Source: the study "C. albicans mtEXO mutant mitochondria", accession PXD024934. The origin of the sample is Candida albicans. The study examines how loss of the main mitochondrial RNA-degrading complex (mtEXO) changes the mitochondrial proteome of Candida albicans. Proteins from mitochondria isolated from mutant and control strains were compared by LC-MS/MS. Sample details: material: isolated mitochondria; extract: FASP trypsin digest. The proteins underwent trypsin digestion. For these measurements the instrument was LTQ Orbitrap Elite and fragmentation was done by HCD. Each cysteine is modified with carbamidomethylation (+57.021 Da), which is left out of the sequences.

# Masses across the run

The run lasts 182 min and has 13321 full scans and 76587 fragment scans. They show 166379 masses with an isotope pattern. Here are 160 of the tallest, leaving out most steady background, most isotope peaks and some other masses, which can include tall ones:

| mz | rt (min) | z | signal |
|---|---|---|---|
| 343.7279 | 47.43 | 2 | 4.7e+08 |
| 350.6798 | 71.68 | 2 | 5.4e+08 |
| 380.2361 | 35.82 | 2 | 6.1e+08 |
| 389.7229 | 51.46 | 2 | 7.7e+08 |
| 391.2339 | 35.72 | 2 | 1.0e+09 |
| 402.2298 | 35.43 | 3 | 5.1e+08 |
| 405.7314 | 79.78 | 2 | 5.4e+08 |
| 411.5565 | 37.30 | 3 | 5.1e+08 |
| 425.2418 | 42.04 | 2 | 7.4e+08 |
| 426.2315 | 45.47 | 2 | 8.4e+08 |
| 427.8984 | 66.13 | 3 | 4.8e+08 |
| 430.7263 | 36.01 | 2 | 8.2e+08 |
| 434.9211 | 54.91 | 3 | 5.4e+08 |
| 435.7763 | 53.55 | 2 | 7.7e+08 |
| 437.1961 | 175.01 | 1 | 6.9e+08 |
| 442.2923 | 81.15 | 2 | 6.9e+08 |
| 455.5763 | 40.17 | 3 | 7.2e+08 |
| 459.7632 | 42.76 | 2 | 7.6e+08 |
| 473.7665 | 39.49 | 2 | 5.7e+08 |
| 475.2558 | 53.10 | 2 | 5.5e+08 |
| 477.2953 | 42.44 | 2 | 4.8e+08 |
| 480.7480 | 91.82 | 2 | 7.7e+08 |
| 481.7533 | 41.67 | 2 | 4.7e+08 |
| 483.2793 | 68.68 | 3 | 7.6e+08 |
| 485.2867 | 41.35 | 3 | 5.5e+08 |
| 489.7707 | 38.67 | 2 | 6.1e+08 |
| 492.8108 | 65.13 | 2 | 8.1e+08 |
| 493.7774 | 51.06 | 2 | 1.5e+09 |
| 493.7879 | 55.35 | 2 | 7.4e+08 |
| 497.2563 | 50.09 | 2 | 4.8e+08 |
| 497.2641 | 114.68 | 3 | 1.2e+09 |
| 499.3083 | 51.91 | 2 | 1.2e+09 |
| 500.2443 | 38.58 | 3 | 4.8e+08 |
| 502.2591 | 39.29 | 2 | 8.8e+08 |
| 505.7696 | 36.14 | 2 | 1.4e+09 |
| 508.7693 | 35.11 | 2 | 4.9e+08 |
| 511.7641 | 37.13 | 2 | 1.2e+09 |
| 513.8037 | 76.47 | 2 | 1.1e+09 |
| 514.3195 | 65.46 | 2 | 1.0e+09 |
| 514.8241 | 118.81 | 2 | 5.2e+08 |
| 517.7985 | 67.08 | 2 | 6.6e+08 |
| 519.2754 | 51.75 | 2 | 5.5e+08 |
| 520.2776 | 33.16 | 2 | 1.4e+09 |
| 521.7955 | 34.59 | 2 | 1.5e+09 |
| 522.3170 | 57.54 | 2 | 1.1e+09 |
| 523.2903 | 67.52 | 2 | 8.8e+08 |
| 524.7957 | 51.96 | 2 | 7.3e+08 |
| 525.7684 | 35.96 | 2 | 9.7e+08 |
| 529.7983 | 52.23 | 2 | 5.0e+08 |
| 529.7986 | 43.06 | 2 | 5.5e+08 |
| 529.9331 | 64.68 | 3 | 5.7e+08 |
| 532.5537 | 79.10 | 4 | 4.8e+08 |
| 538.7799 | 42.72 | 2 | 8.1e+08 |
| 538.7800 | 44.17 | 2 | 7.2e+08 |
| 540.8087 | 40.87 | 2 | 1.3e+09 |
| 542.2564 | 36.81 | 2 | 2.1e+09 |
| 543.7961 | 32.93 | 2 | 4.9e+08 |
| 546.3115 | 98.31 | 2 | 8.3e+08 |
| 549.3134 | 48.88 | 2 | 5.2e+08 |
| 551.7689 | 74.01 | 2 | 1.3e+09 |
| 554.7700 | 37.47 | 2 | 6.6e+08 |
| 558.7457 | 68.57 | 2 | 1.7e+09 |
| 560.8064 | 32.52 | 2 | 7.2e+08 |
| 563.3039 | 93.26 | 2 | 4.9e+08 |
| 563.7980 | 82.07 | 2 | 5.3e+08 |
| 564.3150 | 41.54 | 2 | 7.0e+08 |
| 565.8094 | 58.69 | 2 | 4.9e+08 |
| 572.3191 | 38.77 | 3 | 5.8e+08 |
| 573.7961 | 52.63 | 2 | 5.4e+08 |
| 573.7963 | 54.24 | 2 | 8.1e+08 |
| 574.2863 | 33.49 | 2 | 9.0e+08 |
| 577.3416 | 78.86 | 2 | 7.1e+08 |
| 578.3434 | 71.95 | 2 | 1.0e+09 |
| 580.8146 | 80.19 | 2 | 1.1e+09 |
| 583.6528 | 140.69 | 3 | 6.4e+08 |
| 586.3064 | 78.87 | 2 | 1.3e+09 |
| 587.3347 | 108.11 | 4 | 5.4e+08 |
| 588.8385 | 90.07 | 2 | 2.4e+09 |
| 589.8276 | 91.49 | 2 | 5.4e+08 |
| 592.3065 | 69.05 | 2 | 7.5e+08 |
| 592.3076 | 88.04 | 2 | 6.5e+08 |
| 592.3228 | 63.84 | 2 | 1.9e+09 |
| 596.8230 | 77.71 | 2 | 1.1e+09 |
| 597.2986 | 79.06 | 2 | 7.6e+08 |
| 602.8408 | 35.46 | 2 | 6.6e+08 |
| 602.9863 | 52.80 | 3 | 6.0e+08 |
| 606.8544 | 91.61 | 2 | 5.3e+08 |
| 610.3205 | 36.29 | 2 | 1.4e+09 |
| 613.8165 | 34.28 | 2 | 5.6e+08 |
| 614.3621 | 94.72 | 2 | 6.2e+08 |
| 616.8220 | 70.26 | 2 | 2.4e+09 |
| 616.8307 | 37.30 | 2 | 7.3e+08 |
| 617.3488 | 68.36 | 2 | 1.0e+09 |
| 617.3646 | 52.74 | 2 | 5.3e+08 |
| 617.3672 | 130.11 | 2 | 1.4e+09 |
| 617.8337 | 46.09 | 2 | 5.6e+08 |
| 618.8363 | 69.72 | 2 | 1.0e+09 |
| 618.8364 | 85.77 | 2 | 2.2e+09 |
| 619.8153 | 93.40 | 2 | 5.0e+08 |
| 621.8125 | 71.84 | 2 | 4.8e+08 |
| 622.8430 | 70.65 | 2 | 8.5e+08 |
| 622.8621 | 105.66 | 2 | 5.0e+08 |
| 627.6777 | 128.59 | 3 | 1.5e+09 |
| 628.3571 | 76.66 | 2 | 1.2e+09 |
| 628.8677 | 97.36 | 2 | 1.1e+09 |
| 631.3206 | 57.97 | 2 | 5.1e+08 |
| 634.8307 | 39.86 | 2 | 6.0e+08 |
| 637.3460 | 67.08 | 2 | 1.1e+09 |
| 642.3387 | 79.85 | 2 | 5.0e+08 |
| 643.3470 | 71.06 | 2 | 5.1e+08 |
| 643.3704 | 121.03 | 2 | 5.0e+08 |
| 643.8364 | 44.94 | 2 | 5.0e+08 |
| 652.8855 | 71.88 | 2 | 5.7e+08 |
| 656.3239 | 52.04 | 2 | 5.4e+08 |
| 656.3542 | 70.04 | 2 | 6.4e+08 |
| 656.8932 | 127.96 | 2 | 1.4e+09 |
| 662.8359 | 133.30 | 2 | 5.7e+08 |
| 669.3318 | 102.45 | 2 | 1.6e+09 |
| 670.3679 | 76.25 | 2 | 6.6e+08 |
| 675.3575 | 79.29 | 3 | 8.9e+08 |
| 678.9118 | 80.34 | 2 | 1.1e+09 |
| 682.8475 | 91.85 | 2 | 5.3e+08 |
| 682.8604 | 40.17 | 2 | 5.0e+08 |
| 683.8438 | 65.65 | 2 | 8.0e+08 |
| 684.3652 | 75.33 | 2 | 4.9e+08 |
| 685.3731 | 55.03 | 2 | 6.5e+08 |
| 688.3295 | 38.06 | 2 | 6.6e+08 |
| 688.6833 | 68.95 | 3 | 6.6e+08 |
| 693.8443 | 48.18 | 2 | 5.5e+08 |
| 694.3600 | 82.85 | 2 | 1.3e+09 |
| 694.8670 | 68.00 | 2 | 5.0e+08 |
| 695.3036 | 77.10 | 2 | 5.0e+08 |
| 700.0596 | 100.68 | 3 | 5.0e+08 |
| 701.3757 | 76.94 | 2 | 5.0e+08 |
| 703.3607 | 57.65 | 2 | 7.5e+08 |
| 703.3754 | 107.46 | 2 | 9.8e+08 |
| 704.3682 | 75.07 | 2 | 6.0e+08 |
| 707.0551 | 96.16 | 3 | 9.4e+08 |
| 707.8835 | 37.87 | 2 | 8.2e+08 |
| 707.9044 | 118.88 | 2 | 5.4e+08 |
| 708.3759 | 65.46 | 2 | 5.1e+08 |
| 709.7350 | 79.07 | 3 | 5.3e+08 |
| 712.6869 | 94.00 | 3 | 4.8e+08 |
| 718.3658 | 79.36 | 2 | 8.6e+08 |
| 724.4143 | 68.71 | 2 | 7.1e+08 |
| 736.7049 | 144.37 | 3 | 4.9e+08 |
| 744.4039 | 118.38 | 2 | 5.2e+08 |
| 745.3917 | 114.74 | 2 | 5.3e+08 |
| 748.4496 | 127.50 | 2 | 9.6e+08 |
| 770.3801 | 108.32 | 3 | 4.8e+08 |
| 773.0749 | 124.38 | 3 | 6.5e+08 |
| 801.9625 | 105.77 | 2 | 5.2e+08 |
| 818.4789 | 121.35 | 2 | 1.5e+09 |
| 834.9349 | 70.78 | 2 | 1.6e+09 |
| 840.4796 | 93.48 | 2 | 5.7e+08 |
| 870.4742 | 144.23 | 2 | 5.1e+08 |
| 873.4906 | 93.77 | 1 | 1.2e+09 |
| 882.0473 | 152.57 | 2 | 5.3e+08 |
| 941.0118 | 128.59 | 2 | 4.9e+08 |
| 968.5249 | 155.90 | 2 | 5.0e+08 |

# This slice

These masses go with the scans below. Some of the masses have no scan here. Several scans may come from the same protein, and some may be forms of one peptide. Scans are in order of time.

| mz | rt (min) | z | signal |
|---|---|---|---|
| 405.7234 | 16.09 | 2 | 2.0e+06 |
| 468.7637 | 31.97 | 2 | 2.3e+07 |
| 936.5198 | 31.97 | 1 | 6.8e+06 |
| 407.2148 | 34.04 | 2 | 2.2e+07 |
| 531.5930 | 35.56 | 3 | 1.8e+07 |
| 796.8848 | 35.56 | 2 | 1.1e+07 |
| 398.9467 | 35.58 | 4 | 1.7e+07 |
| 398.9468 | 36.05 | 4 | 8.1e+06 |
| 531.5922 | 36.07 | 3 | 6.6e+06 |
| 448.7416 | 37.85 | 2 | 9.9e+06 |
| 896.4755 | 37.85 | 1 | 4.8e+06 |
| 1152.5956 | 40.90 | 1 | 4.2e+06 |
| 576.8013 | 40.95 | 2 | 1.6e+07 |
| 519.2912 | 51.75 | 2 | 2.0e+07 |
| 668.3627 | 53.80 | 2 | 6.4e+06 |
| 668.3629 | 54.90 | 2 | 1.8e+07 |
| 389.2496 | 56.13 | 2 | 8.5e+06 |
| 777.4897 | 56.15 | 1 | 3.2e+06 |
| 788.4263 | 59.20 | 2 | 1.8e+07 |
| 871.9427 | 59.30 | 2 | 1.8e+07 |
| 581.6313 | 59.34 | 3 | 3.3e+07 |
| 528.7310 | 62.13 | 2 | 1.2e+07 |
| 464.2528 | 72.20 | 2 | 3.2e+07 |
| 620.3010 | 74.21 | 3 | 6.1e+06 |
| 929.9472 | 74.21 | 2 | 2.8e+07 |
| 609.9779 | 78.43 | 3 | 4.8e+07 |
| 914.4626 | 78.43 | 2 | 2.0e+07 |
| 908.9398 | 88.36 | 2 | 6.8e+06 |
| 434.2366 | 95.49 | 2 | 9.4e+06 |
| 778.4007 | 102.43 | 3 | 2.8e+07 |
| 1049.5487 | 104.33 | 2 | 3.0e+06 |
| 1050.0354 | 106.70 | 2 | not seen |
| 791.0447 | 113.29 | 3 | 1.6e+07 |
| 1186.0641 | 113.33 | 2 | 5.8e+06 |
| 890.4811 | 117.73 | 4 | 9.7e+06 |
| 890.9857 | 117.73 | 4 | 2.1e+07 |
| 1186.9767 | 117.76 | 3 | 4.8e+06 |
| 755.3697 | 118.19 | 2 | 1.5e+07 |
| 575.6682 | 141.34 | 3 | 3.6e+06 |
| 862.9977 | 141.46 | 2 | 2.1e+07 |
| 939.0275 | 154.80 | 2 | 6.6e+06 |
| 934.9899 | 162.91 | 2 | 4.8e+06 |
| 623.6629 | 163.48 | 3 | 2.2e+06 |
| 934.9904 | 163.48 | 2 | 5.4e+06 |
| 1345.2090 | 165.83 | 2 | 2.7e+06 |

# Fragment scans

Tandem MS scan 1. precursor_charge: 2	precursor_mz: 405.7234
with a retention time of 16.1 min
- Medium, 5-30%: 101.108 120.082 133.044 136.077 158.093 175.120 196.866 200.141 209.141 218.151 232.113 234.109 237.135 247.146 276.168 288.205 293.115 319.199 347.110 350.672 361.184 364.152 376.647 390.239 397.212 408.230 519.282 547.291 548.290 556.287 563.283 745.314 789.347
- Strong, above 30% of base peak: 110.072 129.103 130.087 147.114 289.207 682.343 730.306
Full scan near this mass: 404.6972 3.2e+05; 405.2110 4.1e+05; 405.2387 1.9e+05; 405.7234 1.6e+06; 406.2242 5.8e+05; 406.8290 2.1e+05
Top hit: KYEATAK - 99%
Peak assignments: a1+ 101.11, y1-H2O+ 129.10, y1-NH3+ 130.09, Y immonium 136.08, y1+ 147.11, y2-H2O+ 200.14, y2+ 218.15, y3+ 319.20, int. YEA 364.15, y4+ 390.24, p-NH3++ 397.21, y5+ 519.28, y6+ 682.34

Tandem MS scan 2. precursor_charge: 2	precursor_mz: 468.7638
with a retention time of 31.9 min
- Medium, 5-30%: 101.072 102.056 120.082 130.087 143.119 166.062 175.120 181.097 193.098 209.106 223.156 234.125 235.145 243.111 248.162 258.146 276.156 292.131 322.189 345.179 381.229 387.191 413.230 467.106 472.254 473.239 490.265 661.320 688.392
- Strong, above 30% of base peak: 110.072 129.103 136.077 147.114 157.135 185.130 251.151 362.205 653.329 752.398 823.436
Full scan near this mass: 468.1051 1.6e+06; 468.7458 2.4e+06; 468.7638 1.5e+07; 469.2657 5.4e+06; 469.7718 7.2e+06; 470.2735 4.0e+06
Top hit: LAVYQNTK - 99%
Peak assignments: Q immonium 101.07, y1-H2O+ 129.10, y1-NH3+ 130.09, Y immonium 136.08, y1+ 147.11, a2+ 157.14, b2+ 185.13, int. QN 243.11, y2+ 248.16, int. YQ 292.13, y3-NH3+ 345.18, y3+ 362.21, y4-H2O+ 472.25, y4-NH3+ 473.24, y4+ 490.27, y5+ 653.33, y6+ 752.40, y7+ 823.44

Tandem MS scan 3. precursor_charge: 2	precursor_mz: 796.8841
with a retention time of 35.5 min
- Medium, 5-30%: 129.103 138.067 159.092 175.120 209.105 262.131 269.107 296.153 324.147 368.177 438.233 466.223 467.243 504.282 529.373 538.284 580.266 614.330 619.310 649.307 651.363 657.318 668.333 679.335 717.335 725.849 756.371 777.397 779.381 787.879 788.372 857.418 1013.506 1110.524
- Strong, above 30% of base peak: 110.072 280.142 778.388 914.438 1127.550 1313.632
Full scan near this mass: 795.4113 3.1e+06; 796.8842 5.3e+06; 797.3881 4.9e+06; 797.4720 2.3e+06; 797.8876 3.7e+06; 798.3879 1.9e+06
Top hit: AAHWNVGTHDTVER - 99%
Peak assignments: H immonium 110.07, W immonium 159.09, y1+ 175.12, int. AH 209.11, b3-H2O+ 262.13, b3+ 280.14, int. HW-CO 296.15, int. HW 324.15, b4+ 466.22, y4+ 504.28, b5+ 580.27, y5+ 619.31, y11++ 657.32, b6+ 679.34, y12-NH3++ 717.34, y12++ 725.85, y6+ 756.37, p-H2O++ 787.88, p-NH3++ 788.37, y7+ 857.42, y8+ 914.44, y9+ 1013.51, y10-NH3+ 1110.52, y10+ 1127.55, y11+ 1313.63

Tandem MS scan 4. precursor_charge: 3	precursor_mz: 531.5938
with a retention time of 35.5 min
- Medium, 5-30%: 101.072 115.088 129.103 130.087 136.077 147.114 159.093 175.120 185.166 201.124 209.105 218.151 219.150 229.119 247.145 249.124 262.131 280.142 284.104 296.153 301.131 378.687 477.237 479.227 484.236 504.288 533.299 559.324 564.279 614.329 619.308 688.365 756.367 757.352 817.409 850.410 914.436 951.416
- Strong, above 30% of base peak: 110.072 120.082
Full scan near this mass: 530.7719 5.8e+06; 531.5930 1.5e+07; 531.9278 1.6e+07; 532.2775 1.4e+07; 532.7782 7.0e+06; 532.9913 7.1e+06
Same neutral mass as scan 3, at another charge and at about the same time. The peaks in common include that scan's b3+, y1+, y5+, y6+ and y8+.
Top hit: AAHWNVGTHDTVER - 90%
Peak assignments: H immonium 110.07, a2+ 115.09, W immonium 159.09, y1+ 175.12, int. TV 201.12, int. AH 209.11, int. VE 229.12, b3-H2O+ 262.13, b3+ 280.14, int. WN 301.13, y6++ 378.69, b9-NH3++ 479.23, y12+++ 484.24, y10++ 564.28, y5+ 619.31, y6+ 756.37, y8+ 914.44

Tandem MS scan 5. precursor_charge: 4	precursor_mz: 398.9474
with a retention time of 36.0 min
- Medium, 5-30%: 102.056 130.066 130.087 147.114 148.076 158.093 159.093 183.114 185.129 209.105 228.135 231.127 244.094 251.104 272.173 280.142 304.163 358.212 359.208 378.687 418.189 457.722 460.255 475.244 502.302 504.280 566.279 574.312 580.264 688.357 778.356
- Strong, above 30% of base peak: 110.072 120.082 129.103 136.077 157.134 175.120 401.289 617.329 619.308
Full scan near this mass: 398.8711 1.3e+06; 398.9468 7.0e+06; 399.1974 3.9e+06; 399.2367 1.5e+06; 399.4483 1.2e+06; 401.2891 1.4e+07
Same neutral mass as scan 4, at another charge and at about the same time. Shared peaks include scan 4's b3+, y1+, y5+ and y6++.
Top hit: AAHWNVGTHDTVER - 99%
Peak assignments: E immonium 102.06, H immonium 110.07, y1-NH3+ 158.09, W immonium 159.09, y1+ 175.12, b3+ 280.14, y2+ 304.16, y6++ 378.69, y8++ 457.72, y4+ 504.28, b5+ 580.26, y5+ 619.31

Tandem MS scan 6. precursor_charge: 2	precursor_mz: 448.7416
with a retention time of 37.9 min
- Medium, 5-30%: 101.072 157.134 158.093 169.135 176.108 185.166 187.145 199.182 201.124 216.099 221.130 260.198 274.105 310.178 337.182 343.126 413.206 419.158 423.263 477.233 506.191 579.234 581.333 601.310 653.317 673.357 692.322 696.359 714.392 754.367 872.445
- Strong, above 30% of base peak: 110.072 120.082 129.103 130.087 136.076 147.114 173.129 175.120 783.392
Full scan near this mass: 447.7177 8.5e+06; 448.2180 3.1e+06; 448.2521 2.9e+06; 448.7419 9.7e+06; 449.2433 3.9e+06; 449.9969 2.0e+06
Top hit: ISDASYIK - 99%
Peak assignments: y1-H2O+ 129.10, y1-NH3+ 130.09, Y immonium 136.08, y1+ 147.11, a2+ 173.13, b2+ 201.12, y2+ 260.20, int. SDA 274.11, y3+ 423.26, y5+ 581.33, y6+ 696.36, y7+ 783.39

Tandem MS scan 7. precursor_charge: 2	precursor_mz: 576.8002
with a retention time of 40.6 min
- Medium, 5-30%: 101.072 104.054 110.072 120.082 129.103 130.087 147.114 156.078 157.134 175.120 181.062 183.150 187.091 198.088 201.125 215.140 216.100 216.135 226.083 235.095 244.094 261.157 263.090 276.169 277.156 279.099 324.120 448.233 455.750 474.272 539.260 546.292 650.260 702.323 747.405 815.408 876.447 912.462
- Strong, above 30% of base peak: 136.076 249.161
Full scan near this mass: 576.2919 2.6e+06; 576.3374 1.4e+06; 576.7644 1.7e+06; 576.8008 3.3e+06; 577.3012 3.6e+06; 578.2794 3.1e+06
Top hit: YLESSVNVNK - 99%
Peak assignments: y1-H2O+ 129.10, y1-NH3+ 130.09, Y immonium 136.08, y1+ 147.11, a2+ 249.16, y2+ 261.16, b2+ 277.16, y4+ 474.27, y7+ 747.41, y8+ 876.45

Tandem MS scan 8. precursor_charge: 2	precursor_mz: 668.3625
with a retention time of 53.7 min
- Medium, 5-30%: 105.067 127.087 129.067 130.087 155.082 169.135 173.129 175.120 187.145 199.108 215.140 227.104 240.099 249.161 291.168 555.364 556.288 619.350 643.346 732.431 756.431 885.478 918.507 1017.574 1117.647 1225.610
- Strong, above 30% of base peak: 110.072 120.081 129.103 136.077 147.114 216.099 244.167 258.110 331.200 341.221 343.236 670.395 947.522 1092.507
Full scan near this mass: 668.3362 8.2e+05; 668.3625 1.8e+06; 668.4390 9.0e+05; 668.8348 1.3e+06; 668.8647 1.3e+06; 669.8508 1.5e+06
Top hit: SSTISQINTISGK - 90%
Peak assignments: y1-H2O+ 129.10, y1-NH3+ 130.09, y1+ 147.11, b3-H2O+ 258.11, y3+ 291.17, y6+ 619.35, y7+ 732.43, y9+ 947.52

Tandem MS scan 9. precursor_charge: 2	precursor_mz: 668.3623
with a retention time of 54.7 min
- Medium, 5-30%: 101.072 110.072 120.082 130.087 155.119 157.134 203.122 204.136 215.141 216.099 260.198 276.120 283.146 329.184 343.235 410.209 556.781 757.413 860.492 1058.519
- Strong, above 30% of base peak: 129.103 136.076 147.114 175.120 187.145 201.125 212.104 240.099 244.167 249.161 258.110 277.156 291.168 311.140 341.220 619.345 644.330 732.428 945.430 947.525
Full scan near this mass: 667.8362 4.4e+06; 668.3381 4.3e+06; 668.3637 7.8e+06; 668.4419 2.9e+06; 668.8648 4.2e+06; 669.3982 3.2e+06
The same precursor as scan 8. Shared peaks include that scan's y1+, y3+, y6+, y7+ and y9+.
Top hit: SSTISQINTISGK - 99%
Peak assignments: Q immonium 101.07, y1-H2O+ 129.10, y1-NH3+ 130.09, y1+ 147.11, y2+ 204.14, b3-H2O+ 258.11, b3+ 276.12, y3+ 291.17, int. ISQ 329.18, y6+ 619.35, y7+ 732.43, y8+ 860.49, y9+ 947.53

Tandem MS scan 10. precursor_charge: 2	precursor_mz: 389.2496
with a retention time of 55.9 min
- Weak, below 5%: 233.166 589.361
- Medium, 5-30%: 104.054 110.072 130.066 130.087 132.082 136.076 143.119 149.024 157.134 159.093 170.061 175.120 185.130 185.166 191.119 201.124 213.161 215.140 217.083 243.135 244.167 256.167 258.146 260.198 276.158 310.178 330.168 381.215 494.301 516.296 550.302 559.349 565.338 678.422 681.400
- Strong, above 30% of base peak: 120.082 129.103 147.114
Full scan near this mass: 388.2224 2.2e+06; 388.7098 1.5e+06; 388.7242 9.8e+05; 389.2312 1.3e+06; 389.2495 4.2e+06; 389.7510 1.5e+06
Top hit: VLALAYK - 99%
Peak assignments: y1-H2O+ 129.10, y1-NH3+ 130.09, Y immonium 136.08, y1+ 147.11, a2+ 185.17, b2+ 213.16, int. ALA 256.17, y2+ 310.18, y3+ 381.22, y4+ 494.30, y5+ 565.34, y6+ 678.42

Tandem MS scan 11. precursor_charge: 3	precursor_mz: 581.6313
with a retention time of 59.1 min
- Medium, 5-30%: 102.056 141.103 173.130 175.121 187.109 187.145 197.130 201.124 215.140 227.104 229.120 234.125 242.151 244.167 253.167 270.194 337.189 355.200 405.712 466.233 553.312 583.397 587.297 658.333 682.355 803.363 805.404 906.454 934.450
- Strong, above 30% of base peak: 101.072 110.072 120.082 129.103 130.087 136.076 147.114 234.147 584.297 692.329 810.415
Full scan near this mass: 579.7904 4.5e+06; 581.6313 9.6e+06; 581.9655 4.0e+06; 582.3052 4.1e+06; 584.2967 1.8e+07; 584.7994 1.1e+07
Top hit: LRPADEQLQPEGFDK - 99%
Peak assignments: Q immonium 101.07, E immonium 102.06, F immonium 120.08, y1-H2O+ 129.10, y1-NH3+ 130.09, y1+ 147.11, b3-H2O++ 175.12, b2-NH3+ 253.17, b2+ 270.19, b7++ 405.71, y4+ 466.23, b5+ 553.31, b6+ 682.36, y6+ 692.33, y7-NH3+ 803.36, b7+ 810.42

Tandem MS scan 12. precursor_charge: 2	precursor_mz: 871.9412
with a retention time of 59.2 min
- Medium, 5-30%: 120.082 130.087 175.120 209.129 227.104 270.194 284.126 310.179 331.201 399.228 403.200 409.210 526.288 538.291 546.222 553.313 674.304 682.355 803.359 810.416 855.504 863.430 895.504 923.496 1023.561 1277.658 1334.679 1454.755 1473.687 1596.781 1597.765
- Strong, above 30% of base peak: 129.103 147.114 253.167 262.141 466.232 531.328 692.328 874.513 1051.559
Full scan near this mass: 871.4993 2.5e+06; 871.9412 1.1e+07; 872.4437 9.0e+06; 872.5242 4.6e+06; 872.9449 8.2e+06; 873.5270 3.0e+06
Same neutral mass as scan 11, in a different charge state and at about the same time. Shared peaks include scan 11's b2+, b5+, b6+, b7+, y1+, y4+ and y6+.
Top hit: LRPADEQLQPEGFDK - 99%
Peak assignments: F immonium 120.08, y1-H2O+ 129.10, y1-NH3+ 130.09, y1+ 147.11, int. PE 227.10, b2-NH3+ 253.17, y2+ 262.14, b2+ 270.19, int. PAD 284.13, y3+ 409.21, y4+ 466.23, b9++ 526.29, int. PEGFD 546.22, b5+ 553.31, b6+ 682.36, y6+ 692.33, y7-NH3+ 803.36, b7+ 810.42, p-NH3++ 863.43, a8+ 895.50, b8+ 923.50, a9+ 1023.56, b9+ 1051.56, b11+ 1277.66, b12+ 1334.68, y13+ 1473.69, b14+ 1596.78

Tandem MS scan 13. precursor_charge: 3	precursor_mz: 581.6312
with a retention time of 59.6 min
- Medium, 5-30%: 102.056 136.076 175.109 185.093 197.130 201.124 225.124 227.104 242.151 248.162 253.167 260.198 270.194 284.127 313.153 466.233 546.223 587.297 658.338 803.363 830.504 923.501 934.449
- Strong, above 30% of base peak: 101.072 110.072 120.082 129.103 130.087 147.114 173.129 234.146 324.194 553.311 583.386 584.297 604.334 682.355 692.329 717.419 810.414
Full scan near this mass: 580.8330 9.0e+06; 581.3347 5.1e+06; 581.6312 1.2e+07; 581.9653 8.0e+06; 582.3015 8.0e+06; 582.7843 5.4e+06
The same precursor as scan 11. The peaks in common include scan 11's b2+, b5+, b6+, b7+, y1+, y4+ and y6+.
Top hit: LRPADEQLQPEGFDK - 99%
Peak assignments: Q immonium 101.07, E immonium 102.06, F immonium 120.08, y1-H2O+ 129.10, y1-NH3+ 130.09, y1+ 147.11, b2-NH3+ 253.17, b2+ 270.19, int. PAD 284.13, y4+ 466.23, int. PEGFD 546.22, b5+ 553.31, b6+ 682.36, y6+ 692.33, y7-NH3+ 803.36, b7+ 810.41, b8+ 923.50

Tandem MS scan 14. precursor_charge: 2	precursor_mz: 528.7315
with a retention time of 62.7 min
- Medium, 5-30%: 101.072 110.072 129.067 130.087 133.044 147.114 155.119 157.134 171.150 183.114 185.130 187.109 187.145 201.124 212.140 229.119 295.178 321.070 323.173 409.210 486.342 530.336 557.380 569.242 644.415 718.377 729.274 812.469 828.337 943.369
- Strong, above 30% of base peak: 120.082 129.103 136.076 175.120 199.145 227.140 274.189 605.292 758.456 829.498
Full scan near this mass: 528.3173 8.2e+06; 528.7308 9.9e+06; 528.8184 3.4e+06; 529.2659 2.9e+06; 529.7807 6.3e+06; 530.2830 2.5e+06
Top hit: IDVCCFDK - 99%
Peak assignments: F immonium 120.08, y1-H2O+ 129.10, y1-NH3+ 130.09, C(cam) immonium 133.04, y1+ 147.11, a2+ 201.12, b2+ 229.12, y3+ 409.21, y4+ 569.24, y5+ 729.27, y6+ 828.34, y7+ 943.37

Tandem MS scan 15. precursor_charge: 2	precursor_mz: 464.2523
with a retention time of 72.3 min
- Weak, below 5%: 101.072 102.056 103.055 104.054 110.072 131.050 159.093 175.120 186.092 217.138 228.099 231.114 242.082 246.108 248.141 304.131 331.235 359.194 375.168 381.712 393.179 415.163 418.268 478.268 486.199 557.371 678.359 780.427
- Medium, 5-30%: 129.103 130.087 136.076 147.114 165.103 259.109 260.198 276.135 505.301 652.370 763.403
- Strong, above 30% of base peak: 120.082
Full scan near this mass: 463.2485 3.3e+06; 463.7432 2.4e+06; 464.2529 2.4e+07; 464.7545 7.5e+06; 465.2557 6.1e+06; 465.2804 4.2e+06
Top hit: FQFSSALK - 99%
Peak assignments: Q immonium 101.07, F immonium 120.08, y1-H2O+ 129.10, y1-NH3+ 130.09, y1+ 147.11, int. SSA-H2O 228.10, int. SSA 246.11, a2+ 248.14, b2-NH3+ 259.11, y2+ 260.20, b2+ 276.14, y3+ 331.24, int. SSAL 359.19, y7-H2O++ 381.71, int. FSSA 393.18, y4+ 418.27, y5+ 505.30, y6+ 652.37, y7-NH3+ 763.40, y7+ 780.43

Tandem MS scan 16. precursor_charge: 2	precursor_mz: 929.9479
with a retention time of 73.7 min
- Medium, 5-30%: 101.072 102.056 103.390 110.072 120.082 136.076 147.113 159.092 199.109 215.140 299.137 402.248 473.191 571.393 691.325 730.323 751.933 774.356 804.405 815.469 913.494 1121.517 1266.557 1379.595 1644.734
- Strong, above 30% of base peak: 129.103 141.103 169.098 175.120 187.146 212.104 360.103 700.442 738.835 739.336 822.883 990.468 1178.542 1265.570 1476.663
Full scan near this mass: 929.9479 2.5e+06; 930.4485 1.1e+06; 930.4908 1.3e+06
Top hit: ITPAPNSGMGEICEINR - 99%
Peak assignments: E immonium 102.06, int. PA-CO 141.10, int. PA 169.10, y1+ 175.12, a2+ 187.15, int. TP 199.11, int. PN 212.10, b2+ 215.14, int. PNS 299.14, y3+ 402.25, y5+ 691.33, y13-NH3++ 730.32, y13++ 738.84, y13++ isotope 739.34, y14++ 774.36, y6+ 804.41, y15++ 822.88, y8+ 990.47, y9+ 1121.52, y10+ 1178.54, y11+ 1265.57, y12+ 1379.60, y13+ 1476.66, y15+ 1644.73

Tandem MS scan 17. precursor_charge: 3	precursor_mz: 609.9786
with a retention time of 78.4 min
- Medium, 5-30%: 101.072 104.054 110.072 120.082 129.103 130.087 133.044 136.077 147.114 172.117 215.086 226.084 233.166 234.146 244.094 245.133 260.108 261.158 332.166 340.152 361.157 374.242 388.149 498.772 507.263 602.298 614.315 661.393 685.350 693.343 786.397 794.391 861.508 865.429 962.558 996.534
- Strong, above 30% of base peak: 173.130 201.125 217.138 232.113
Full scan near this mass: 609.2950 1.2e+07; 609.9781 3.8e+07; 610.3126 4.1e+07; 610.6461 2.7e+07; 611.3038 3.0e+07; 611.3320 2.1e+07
Top hit: SIMITGDNPLTACHVAK - 90%
Peak assignments: M immonium 104.05, H immonium 110.07, y1-H2O+ 129.10, y1-NH3+ 130.09, C(cam) immonium 133.04, y1+ 147.11, a2+ 173.13, b2+ 201.13, int. IM-CO 217.14, int. IM 245.13, b3+ 332.17, int. TGDN 388.15, y9++ 498.77, y5+ 614.32, y6+ 685.35, y7+ 786.40, y9+ 996.53

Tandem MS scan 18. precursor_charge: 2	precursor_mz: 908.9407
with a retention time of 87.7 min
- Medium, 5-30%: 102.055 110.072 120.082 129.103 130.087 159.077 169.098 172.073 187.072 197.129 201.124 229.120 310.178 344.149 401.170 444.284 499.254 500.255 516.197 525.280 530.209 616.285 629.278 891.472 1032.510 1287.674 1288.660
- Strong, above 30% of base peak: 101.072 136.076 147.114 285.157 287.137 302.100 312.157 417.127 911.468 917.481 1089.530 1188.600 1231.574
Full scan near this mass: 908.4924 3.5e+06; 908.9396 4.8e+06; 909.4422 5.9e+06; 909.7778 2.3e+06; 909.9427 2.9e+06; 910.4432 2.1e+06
Top hit: LDDGEVVGDPMEQATLK - 99%
Peak assignments: Q immonium 101.07, E immonium 102.06, y1-H2O+ 129.10, y1-NH3+ 130.09, y1+ 147.11, a2+ 201.12, b2+ 229.12, int. DGE 302.10, b3+ 344.15, b4+ 401.17, int. DDGE 417.13, b5+ 530.21, b6+ 629.28, y8+ 917.48, y9+ 1032.51, y10+ 1089.53, y11+ 1188.60, y12+ 1287.67

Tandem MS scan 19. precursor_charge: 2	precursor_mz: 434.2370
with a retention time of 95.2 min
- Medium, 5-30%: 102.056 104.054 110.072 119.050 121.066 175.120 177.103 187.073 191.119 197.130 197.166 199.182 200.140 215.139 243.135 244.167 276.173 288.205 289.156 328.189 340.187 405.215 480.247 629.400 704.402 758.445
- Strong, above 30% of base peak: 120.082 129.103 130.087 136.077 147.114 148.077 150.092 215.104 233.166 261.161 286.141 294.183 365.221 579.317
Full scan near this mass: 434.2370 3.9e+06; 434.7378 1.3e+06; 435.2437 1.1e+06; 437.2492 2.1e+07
Top hit: unassigned

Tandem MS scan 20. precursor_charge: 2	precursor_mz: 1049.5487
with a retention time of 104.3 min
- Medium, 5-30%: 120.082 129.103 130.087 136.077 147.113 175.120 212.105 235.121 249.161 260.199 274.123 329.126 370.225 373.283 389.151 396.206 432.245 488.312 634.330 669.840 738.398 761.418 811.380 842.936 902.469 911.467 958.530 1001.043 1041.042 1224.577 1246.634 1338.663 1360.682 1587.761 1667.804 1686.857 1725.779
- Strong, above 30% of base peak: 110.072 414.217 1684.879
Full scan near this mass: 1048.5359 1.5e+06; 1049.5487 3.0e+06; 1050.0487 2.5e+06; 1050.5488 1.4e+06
Top hit: IYHPNINSNGNICLDILK - 99%
Peak assignments: H immonium 110.07, y1-H2O+ 129.10, y1-NH3+ 130.09, Y immonium 136.08, y1+ 147.11, int. PN 212.11, int. HP 235.12, a2+ 249.16, y2+ 260.20, int. IC 274.12, y3+ 373.28, int. CLD 389.15, b3-H2O+ 396.21, b3+ 414.22, y4+ 488.31, b6+ 738.40, y6+ 761.42, y15++ 842.94, y16-H2O++ 902.47, y16++ 911.47, p-NH3++ 1041.04, b11+ 1224.58, y11+ 1246.63, y12+ 1360.68, y15+ 1684.88, b15+ 1725.78

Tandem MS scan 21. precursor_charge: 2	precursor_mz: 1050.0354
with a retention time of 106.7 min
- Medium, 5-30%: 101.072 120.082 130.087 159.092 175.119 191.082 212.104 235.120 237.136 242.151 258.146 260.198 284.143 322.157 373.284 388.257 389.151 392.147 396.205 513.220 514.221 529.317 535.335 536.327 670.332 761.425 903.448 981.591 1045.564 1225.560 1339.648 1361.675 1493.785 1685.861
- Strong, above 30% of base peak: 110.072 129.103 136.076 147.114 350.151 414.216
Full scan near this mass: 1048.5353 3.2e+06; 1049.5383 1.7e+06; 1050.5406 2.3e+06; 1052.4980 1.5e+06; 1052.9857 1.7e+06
Relative to scan 20, this peptide measures about 0.97 Da heavier. The peaks in common include that scan's b3+, y1+, y2+, y3+ and y6+. Shifted by that mass: that scan's b11+ to 1225.56, y12+ to 1361.68, y15+ to 1685.86.
Top hit: IYHPNINSN(+0.98)GNICLDILK - 80%; else IYHPNIN(+0.98)SNGNICLDILK - 5%; else another sequence or form - 15%
Peak assignments for the leading candidate: H immonium 110.07, y1-H2O+ 129.10, y1-NH3+ 130.09, Y immonium 136.08, y1+ 147.11, int. PN 212.10, int. HP 235.12, y2+ 260.20, y3+ 373.28, int. CLD 389.15, b3-H2O+ 396.21, b3+ 414.22, y6+ 761.43, y16-NH3++ 903.45, y9+ 1045.56, b11+ 1225.56, y12+ 1361.68, y15+ 1685.86

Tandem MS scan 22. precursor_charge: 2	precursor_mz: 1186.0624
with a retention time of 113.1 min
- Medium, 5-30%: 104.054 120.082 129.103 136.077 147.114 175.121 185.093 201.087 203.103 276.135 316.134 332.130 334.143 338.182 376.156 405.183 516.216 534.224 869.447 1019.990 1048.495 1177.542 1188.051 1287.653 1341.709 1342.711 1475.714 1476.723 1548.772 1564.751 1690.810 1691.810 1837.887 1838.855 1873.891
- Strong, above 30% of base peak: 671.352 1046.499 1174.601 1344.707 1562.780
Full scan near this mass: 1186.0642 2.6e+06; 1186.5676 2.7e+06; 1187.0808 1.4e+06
Top hit: TTMAEFQSMGIKPYDVYAYR - 99%
Peak assignments: M immonium 104.05, F immonium 120.08, Y immonium 136.08, y1+ 175.12, b2-H2O+ 185.09, int. AE 201.09, b2+ 203.10, int. FQ 276.14, b3-H2O+ 316.13, int. MAE 332.13, b3+ 334.14, y2+ 338.18, b4+ 405.18, b5-H2O+ 516.22, b5+ 534.22, y5+ 671.35, y8+ 1046.50, y9+ 1174.60, p-NH3++ 1177.54, y10+ 1287.65, y11+ 1344.71, y12+ 1475.71, y12+ isotope 1476.72, y13+ 1562.78, y14+ 1690.81, y14+ isotope 1691.81, y15+ 1837.89

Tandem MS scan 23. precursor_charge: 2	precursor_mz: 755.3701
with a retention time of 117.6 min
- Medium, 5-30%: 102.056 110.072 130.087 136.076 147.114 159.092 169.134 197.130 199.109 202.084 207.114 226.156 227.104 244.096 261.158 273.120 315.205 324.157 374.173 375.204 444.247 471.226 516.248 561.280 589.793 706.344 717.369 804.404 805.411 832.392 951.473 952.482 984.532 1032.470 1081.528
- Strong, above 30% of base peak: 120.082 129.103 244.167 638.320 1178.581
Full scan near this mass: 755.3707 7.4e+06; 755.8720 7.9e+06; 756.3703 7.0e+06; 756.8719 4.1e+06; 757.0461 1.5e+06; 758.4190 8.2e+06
Top hit: FSPPEFVFDEAPK - 99%
Peak assignments: E immonium 102.06, F immonium 120.08, y1-H2O+ 129.10, y1-NH3+ 130.09, y1+ 147.11, int. PE-CO 199.11, a2+ 207.11, y2-H2O+ 226.16, int. PE 227.10, y2+ 244.17, y3+ 315.21, int. PPE 324.16, int. PEF 374.17, y4+ 444.25, int. PPEF 471.23, y10++ 589.79, y11++ 638.32, y6+ 706.34, int. PPEFVF 717.37, b7+ 804.40, y7+ 805.41, b8+ 951.47, y8+ 952.48, y9+ 1081.53, y10+ 1178.58

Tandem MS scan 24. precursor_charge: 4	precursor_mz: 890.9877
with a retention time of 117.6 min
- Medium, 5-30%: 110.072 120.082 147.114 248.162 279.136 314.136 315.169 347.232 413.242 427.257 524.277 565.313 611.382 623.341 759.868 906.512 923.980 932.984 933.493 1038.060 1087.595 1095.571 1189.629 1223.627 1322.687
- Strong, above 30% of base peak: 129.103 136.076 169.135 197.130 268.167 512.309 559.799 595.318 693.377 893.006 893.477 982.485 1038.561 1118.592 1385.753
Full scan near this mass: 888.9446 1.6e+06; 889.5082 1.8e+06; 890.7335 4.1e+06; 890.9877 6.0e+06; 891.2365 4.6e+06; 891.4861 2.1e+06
Top hit: NSILHGGTMALQVTKPESPIVPVAPDNGAFAVVTK via the M+2 peak - 90%
Peak assignments: H immonium 110.07, F immonium 120.08, y1-H2O+ 129.10, y1+ 147.11, int. VP-CO 169.14, int. VP 197.13, y2+ 248.16, int. PVA 268.17, int. PES 314.14, b3+ 315.17, y3+ 347.23, int. PESPI 524.28, y11++ 559.80, b5+ 565.31, y12++ 595.32, int. PESPIV 623.34, y14++ 693.38, y9+ 906.51, b18-H2O++ 923.98, b18++ 932.98, b18++ isotope 933.49, b10+ 982.49, b20++ 1038.06, b20++ isotope 1038.56, b21++ 1087.60, b11+ 1095.57, y11+ 1118.59, y12+ 1189.63, b12+ 1223.63, b13+ 1322.69, y14+ 1385.75

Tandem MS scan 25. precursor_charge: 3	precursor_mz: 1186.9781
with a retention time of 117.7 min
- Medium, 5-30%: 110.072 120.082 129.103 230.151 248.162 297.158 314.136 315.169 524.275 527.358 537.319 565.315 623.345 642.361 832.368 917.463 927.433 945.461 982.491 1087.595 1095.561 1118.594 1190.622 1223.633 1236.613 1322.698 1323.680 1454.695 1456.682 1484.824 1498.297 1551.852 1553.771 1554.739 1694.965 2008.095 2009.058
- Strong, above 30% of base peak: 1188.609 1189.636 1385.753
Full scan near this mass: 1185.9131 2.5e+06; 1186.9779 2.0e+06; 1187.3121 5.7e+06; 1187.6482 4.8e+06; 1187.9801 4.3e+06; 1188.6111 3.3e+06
Top hit: NSILHGGTMALQVTKPESPIVPVAPDNGAFAVVTK - 90%
Peak assignments: H immonium 110.07, F immonium 120.08, y1-H2O+ 129.10, y2-H2O+ 230.15, y2+ 248.16, b3-H2O+ 297.16, int. PES 314.14, b3+ 315.17, int. PESPI 524.28, a5+ 537.32, b5+ 565.32, int. PESPIV 623.35, b10+ 982.49, b21++ 1087.60, b11+ 1095.56, y11+ 1118.59, y12+ 1189.64, b12+ 1223.63, b13+ 1322.70, y14+ 1385.75, y15+ 1484.82, b15+ 1551.85, y17+ 1694.97, y20+ 2008.10

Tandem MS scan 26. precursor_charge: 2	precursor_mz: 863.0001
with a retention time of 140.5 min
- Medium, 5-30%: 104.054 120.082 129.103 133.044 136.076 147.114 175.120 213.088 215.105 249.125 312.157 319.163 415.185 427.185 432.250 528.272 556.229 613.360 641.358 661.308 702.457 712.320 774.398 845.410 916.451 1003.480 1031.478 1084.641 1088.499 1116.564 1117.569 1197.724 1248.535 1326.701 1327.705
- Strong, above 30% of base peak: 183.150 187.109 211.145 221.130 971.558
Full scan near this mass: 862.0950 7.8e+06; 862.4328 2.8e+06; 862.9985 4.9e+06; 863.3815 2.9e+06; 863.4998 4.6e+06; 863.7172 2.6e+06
Top hit: IPTTDLLPGDLISITR - 90%
Peak assignments: y1+ 175.12, a2+ 183.15, b2+ 211.15, int. PTTD 415.19, b5+ 528.27, a6+ 613.36, b6+ 641.36, y6+ 702.46, y9+ 971.56, y10+ 1084.64, y11+ 1197.72
Another precursor seems to contribute: DVPDVDEVGATSAPLLSASYYIGDK (3+, m/z 861.43): y1+ 147.11, b2+ 215.11, b3+ 312.16, y3+ 319.16, b4+ 427.19, y4+ 432.25, y7+ 845.41, y8+ 916.45, y9+ 1003.48, y10+ 1116.56, y12+ 1326.70

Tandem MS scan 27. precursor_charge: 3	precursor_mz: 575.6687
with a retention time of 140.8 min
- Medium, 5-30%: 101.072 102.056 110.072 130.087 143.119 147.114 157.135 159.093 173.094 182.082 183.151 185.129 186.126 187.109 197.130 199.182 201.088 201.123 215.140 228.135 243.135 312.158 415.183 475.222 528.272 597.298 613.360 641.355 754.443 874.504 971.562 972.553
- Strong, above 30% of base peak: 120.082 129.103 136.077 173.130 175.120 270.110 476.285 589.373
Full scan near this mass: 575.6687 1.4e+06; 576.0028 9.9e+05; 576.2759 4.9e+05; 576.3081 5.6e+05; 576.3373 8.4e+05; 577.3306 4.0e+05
Same neutral mass as scan 26, in a different charge state and at about the same time. Shared peaks include scan 26's b5+, b6+, y1+ and y9+.
Top hit: IPTTDLLPGDLISITR - 90%
Peak assignments: y1+ 175.12, a2+ 183.15, y3-H2O++ 186.13, int. PGD 270.11, int. PTTD 415.18, y4+ 476.29, b5+ 528.27, y5+ 589.37, a6+ 613.36, b6+ 641.36, b7+ 754.44, y8+ 874.50, y9+ 971.56

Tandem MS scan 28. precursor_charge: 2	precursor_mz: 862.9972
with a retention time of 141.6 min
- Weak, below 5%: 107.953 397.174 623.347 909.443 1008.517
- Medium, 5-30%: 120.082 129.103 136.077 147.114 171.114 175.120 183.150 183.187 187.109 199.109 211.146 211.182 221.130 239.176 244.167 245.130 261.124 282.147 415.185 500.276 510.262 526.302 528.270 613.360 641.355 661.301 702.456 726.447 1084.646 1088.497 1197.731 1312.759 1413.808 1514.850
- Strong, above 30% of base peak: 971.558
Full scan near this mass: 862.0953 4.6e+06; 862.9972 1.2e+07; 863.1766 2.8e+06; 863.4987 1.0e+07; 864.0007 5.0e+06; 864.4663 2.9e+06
Same neutral mass as scan 27, at another charge. Shared peaks include scan 27's b5+, b6+, y1+ and y9+.
Top hit: IPTTDLLPGDLISITR - 99%
Peak assignments: int. PT-CO 171.11, y1+ 175.12, a2+ 183.15, int. PT 199.11, b2+ 211.15, int. PTTD 415.19, a5+ 500.28, b5-H2O+ 510.26, b5+ 528.27, a6+ 613.36, b6-H2O+ 623.35, b6+ 641.36, y6+ 702.46, y9+ 971.56, y10+ 1084.65, y11+ 1197.73, y12+ 1312.76, y13+ 1413.81, y14+ 1514.85

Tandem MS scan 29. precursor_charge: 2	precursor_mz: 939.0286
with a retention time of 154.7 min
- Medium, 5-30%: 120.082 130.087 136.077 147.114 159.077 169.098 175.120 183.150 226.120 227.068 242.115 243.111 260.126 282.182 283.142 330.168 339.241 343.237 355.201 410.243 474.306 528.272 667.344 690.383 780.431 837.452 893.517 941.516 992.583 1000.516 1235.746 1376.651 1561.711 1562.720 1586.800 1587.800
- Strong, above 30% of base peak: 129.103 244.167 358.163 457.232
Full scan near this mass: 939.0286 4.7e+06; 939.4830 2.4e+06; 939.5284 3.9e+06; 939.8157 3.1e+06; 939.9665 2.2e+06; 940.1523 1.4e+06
Top hit: (+42.01)-SDLVANPAIQGAELLVPK - 90%
Peak assignments: y1-H2O+ 129.10, y1-NH3+ 130.09, y1+ 147.11, int. PA 169.10, b2-H2O+ 227.07, y2+ 244.17, int. PAI 282.18, int. ANP 283.14, a3+ 330.17, y3+ 343.24, b3+ 358.16, int. PAIQ 410.24, b4+ 457.23, b5+ 528.27, y12+ 1235.75
Another precursor seems to contribute: SATIFEEPLKNPIDNFYFTDVISR (3+, m/z 939.48): b2+ 159.08, y1+ 175.12, b3+ 260.13, y4+ 474.31, y6+ 690.38, y7+ 837.45, y8+ 1000.52, y11+ 1376.65, y13+ 1586.80

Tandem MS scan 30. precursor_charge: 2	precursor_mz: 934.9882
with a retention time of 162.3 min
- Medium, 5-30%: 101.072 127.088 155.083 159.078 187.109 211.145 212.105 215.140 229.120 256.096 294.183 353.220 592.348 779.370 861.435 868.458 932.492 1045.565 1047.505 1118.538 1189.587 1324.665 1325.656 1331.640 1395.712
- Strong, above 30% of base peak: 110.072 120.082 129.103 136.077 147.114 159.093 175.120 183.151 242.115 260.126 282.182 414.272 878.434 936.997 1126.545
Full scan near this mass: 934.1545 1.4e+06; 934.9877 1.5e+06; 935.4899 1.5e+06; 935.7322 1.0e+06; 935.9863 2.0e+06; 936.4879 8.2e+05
Top hit: TGTLTAEDLVFEGLAGFK - 90%
Peak assignments: F immonium 120.08, y1-H2O+ 129.10, y1+ 147.11, b2+ 159.08, b3-H2O+ 242.12, b3+ 260.13, y2+ 294.18, y6+ 592.35, y8+ 868.46, y12+ 1324.67, y13+ 1395.71

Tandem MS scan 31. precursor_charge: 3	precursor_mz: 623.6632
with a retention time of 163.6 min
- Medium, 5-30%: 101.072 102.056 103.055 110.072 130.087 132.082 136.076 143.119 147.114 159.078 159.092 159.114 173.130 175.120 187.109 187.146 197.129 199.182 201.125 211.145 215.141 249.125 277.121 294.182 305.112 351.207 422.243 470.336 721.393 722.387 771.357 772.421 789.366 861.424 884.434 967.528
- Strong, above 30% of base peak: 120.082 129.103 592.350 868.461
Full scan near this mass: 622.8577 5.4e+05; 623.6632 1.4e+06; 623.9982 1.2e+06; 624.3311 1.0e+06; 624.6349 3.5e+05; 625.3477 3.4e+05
The same neutral mass as scan 30, at another charge. The peaks in common include that scan's b2+, y1+, y2+, y6+ and y8+.
Top hit: TGTLTAEDLVFEGLAGFK - 99%
Peak assignments: E immonium 102.06, F immonium 120.08, y1-H2O+ 129.10, y1-NH3+ 130.09, y1+ 147.11, b2+ 159.08, int. TL-CO 187.15, int. TL-H2O 197.13, int. TL 215.14, int. FE-CO 249.13, int. FE 277.12, y2+ 294.18, y3+ 351.21, y4+ 422.24, y6+ 592.35, y7+ 721.39, b8-H2O+ 771.36, b8+ 789.37, y8+ 868.46, b9-H2O+ 884.43, y9+ 967.53

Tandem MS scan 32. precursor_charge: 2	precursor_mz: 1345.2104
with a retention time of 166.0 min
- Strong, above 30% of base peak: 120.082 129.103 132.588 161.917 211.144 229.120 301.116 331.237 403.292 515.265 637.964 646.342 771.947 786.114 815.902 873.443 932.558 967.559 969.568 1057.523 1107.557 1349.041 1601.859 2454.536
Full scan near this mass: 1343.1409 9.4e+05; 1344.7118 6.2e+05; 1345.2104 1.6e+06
Top hit: no reliable match

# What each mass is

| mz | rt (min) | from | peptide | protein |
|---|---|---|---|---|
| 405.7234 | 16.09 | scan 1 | KYEATAK | UBC4 |
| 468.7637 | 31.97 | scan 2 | LAVYQNTK | SPF1 |
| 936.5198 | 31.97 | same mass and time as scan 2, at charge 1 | LAVYQNTK | SPF1 |
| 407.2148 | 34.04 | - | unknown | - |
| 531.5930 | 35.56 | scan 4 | AAHWNVGTHDTVER | SPF1 |
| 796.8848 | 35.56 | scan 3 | AAHWNVGTHDTVER | SPF1 |
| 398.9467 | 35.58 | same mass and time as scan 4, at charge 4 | AAHWNVGTHDTVER | SPF1 |
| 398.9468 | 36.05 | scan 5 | AAHWNVGTHDTVER | SPF1 |
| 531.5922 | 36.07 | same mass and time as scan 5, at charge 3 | AAHWNVGTHDTVER | SPF1 |
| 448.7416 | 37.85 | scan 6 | ISDASYIK | SPF1 |
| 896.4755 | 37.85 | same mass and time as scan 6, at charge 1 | ISDASYIK | SPF1 |
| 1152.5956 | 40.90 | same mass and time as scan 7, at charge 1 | YLESSVNVNK | SPF1 |
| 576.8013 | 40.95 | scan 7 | YLESSVNVNK | SPF1 |
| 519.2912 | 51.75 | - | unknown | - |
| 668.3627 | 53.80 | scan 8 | SSTISQINTISGK | SPF1 |
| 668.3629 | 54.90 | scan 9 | SSTISQINTISGK | SPF1 |
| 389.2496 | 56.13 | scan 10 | VLALAYK | SPF1 |
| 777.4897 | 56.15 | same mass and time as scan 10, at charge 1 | VLALAYK | SPF1 |
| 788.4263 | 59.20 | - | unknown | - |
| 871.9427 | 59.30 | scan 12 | LRPADEQLQPEGFDK | SPF1 |
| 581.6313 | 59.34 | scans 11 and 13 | LRPADEQLQPEGFDK | SPF1 |
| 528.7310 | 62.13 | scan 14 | IDVCCFDK | SPF1 |
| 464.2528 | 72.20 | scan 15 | FQFSSALK | SPF1 |
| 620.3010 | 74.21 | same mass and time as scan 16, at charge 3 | ITPAPNSGMGEICEINR | SPF1 |
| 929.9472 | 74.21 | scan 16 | ITPAPNSGMGEICEINR | SPF1 |
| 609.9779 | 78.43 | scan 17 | SIMITGDNPLTACHVAK | SPF1 |
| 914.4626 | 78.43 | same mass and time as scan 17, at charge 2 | SIMITGDNPLTACHVAK | SPF1 |
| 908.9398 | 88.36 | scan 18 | LDDGEVVGDPMEQATLK | SPF1 |
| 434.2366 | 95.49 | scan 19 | unknown | - |
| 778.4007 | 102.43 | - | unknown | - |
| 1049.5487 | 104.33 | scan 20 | IYHPNINSNGNICLDILK | UBC4 |
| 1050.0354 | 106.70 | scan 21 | IYHPNINSN(+0.98)GNICLDILK (site uncertain) | UBC4 |
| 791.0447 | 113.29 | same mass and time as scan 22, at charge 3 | TTMAEFQSMGIKPYDVYAYR | SPF1 |
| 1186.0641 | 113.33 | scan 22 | TTMAEFQSMGIKPYDVYAYR | SPF1 |
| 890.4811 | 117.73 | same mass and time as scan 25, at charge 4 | NSILHGGTMALQVTKPESPIVPVAPDNGAFAVVTK | SPF1 |
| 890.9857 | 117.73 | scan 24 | NSILHGGTMALQVTKPESPIVPVAPDNGAFAVVTK via the M+2 peak | SPF1 |
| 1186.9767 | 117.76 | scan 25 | NSILHGGTMALQVTKPESPIVPVAPDNGAFAVVTK | SPF1 |
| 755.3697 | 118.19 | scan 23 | FSPPEFVFDEAPK | SPF1 |
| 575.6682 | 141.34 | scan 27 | IPTTDLLPGDLISITR | SPF1 |
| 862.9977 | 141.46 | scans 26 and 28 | IPTTDLLPGDLISITR | SPF1 |
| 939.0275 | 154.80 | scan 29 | (+42.01)-SDLVANPAIQGAELLVPK | SPF1 |
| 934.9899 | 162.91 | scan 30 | TGTLTAEDLVFEGLAGFK | SPF1 |
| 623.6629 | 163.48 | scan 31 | TGTLTAEDLVFEGLAGFK | SPF1 |
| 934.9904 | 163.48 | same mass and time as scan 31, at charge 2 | TGTLTAEDLVFEGLAGFK | SPF1 |
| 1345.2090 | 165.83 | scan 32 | unknown | - |

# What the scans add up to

- Scans 1, 20 and 21: 2 peptides of Ubiquitin-conjugating enzyme E2 4 (UBC4, P43102). These scans cover residues 73-90 and 133-139 of its 147 residues.
- Scans 2, 3, 4, 5, 6, 7, 8, 9, 10, 11, 12, 13, 14, 15, 16, 17, 18, 22, 23, 24, 25, 26, 27, 28, 29, 30 and 31: 18 peptides of Ion-transporting P-type ATPase (SPF1, Q59Q34). These scans cover residues 2-19, 91-115, 143-163, 240-259, 266-281, 320-369, 479-504, 534-564, 582-589, 591-603, 640-656 and 696-712 of its 1223 residues.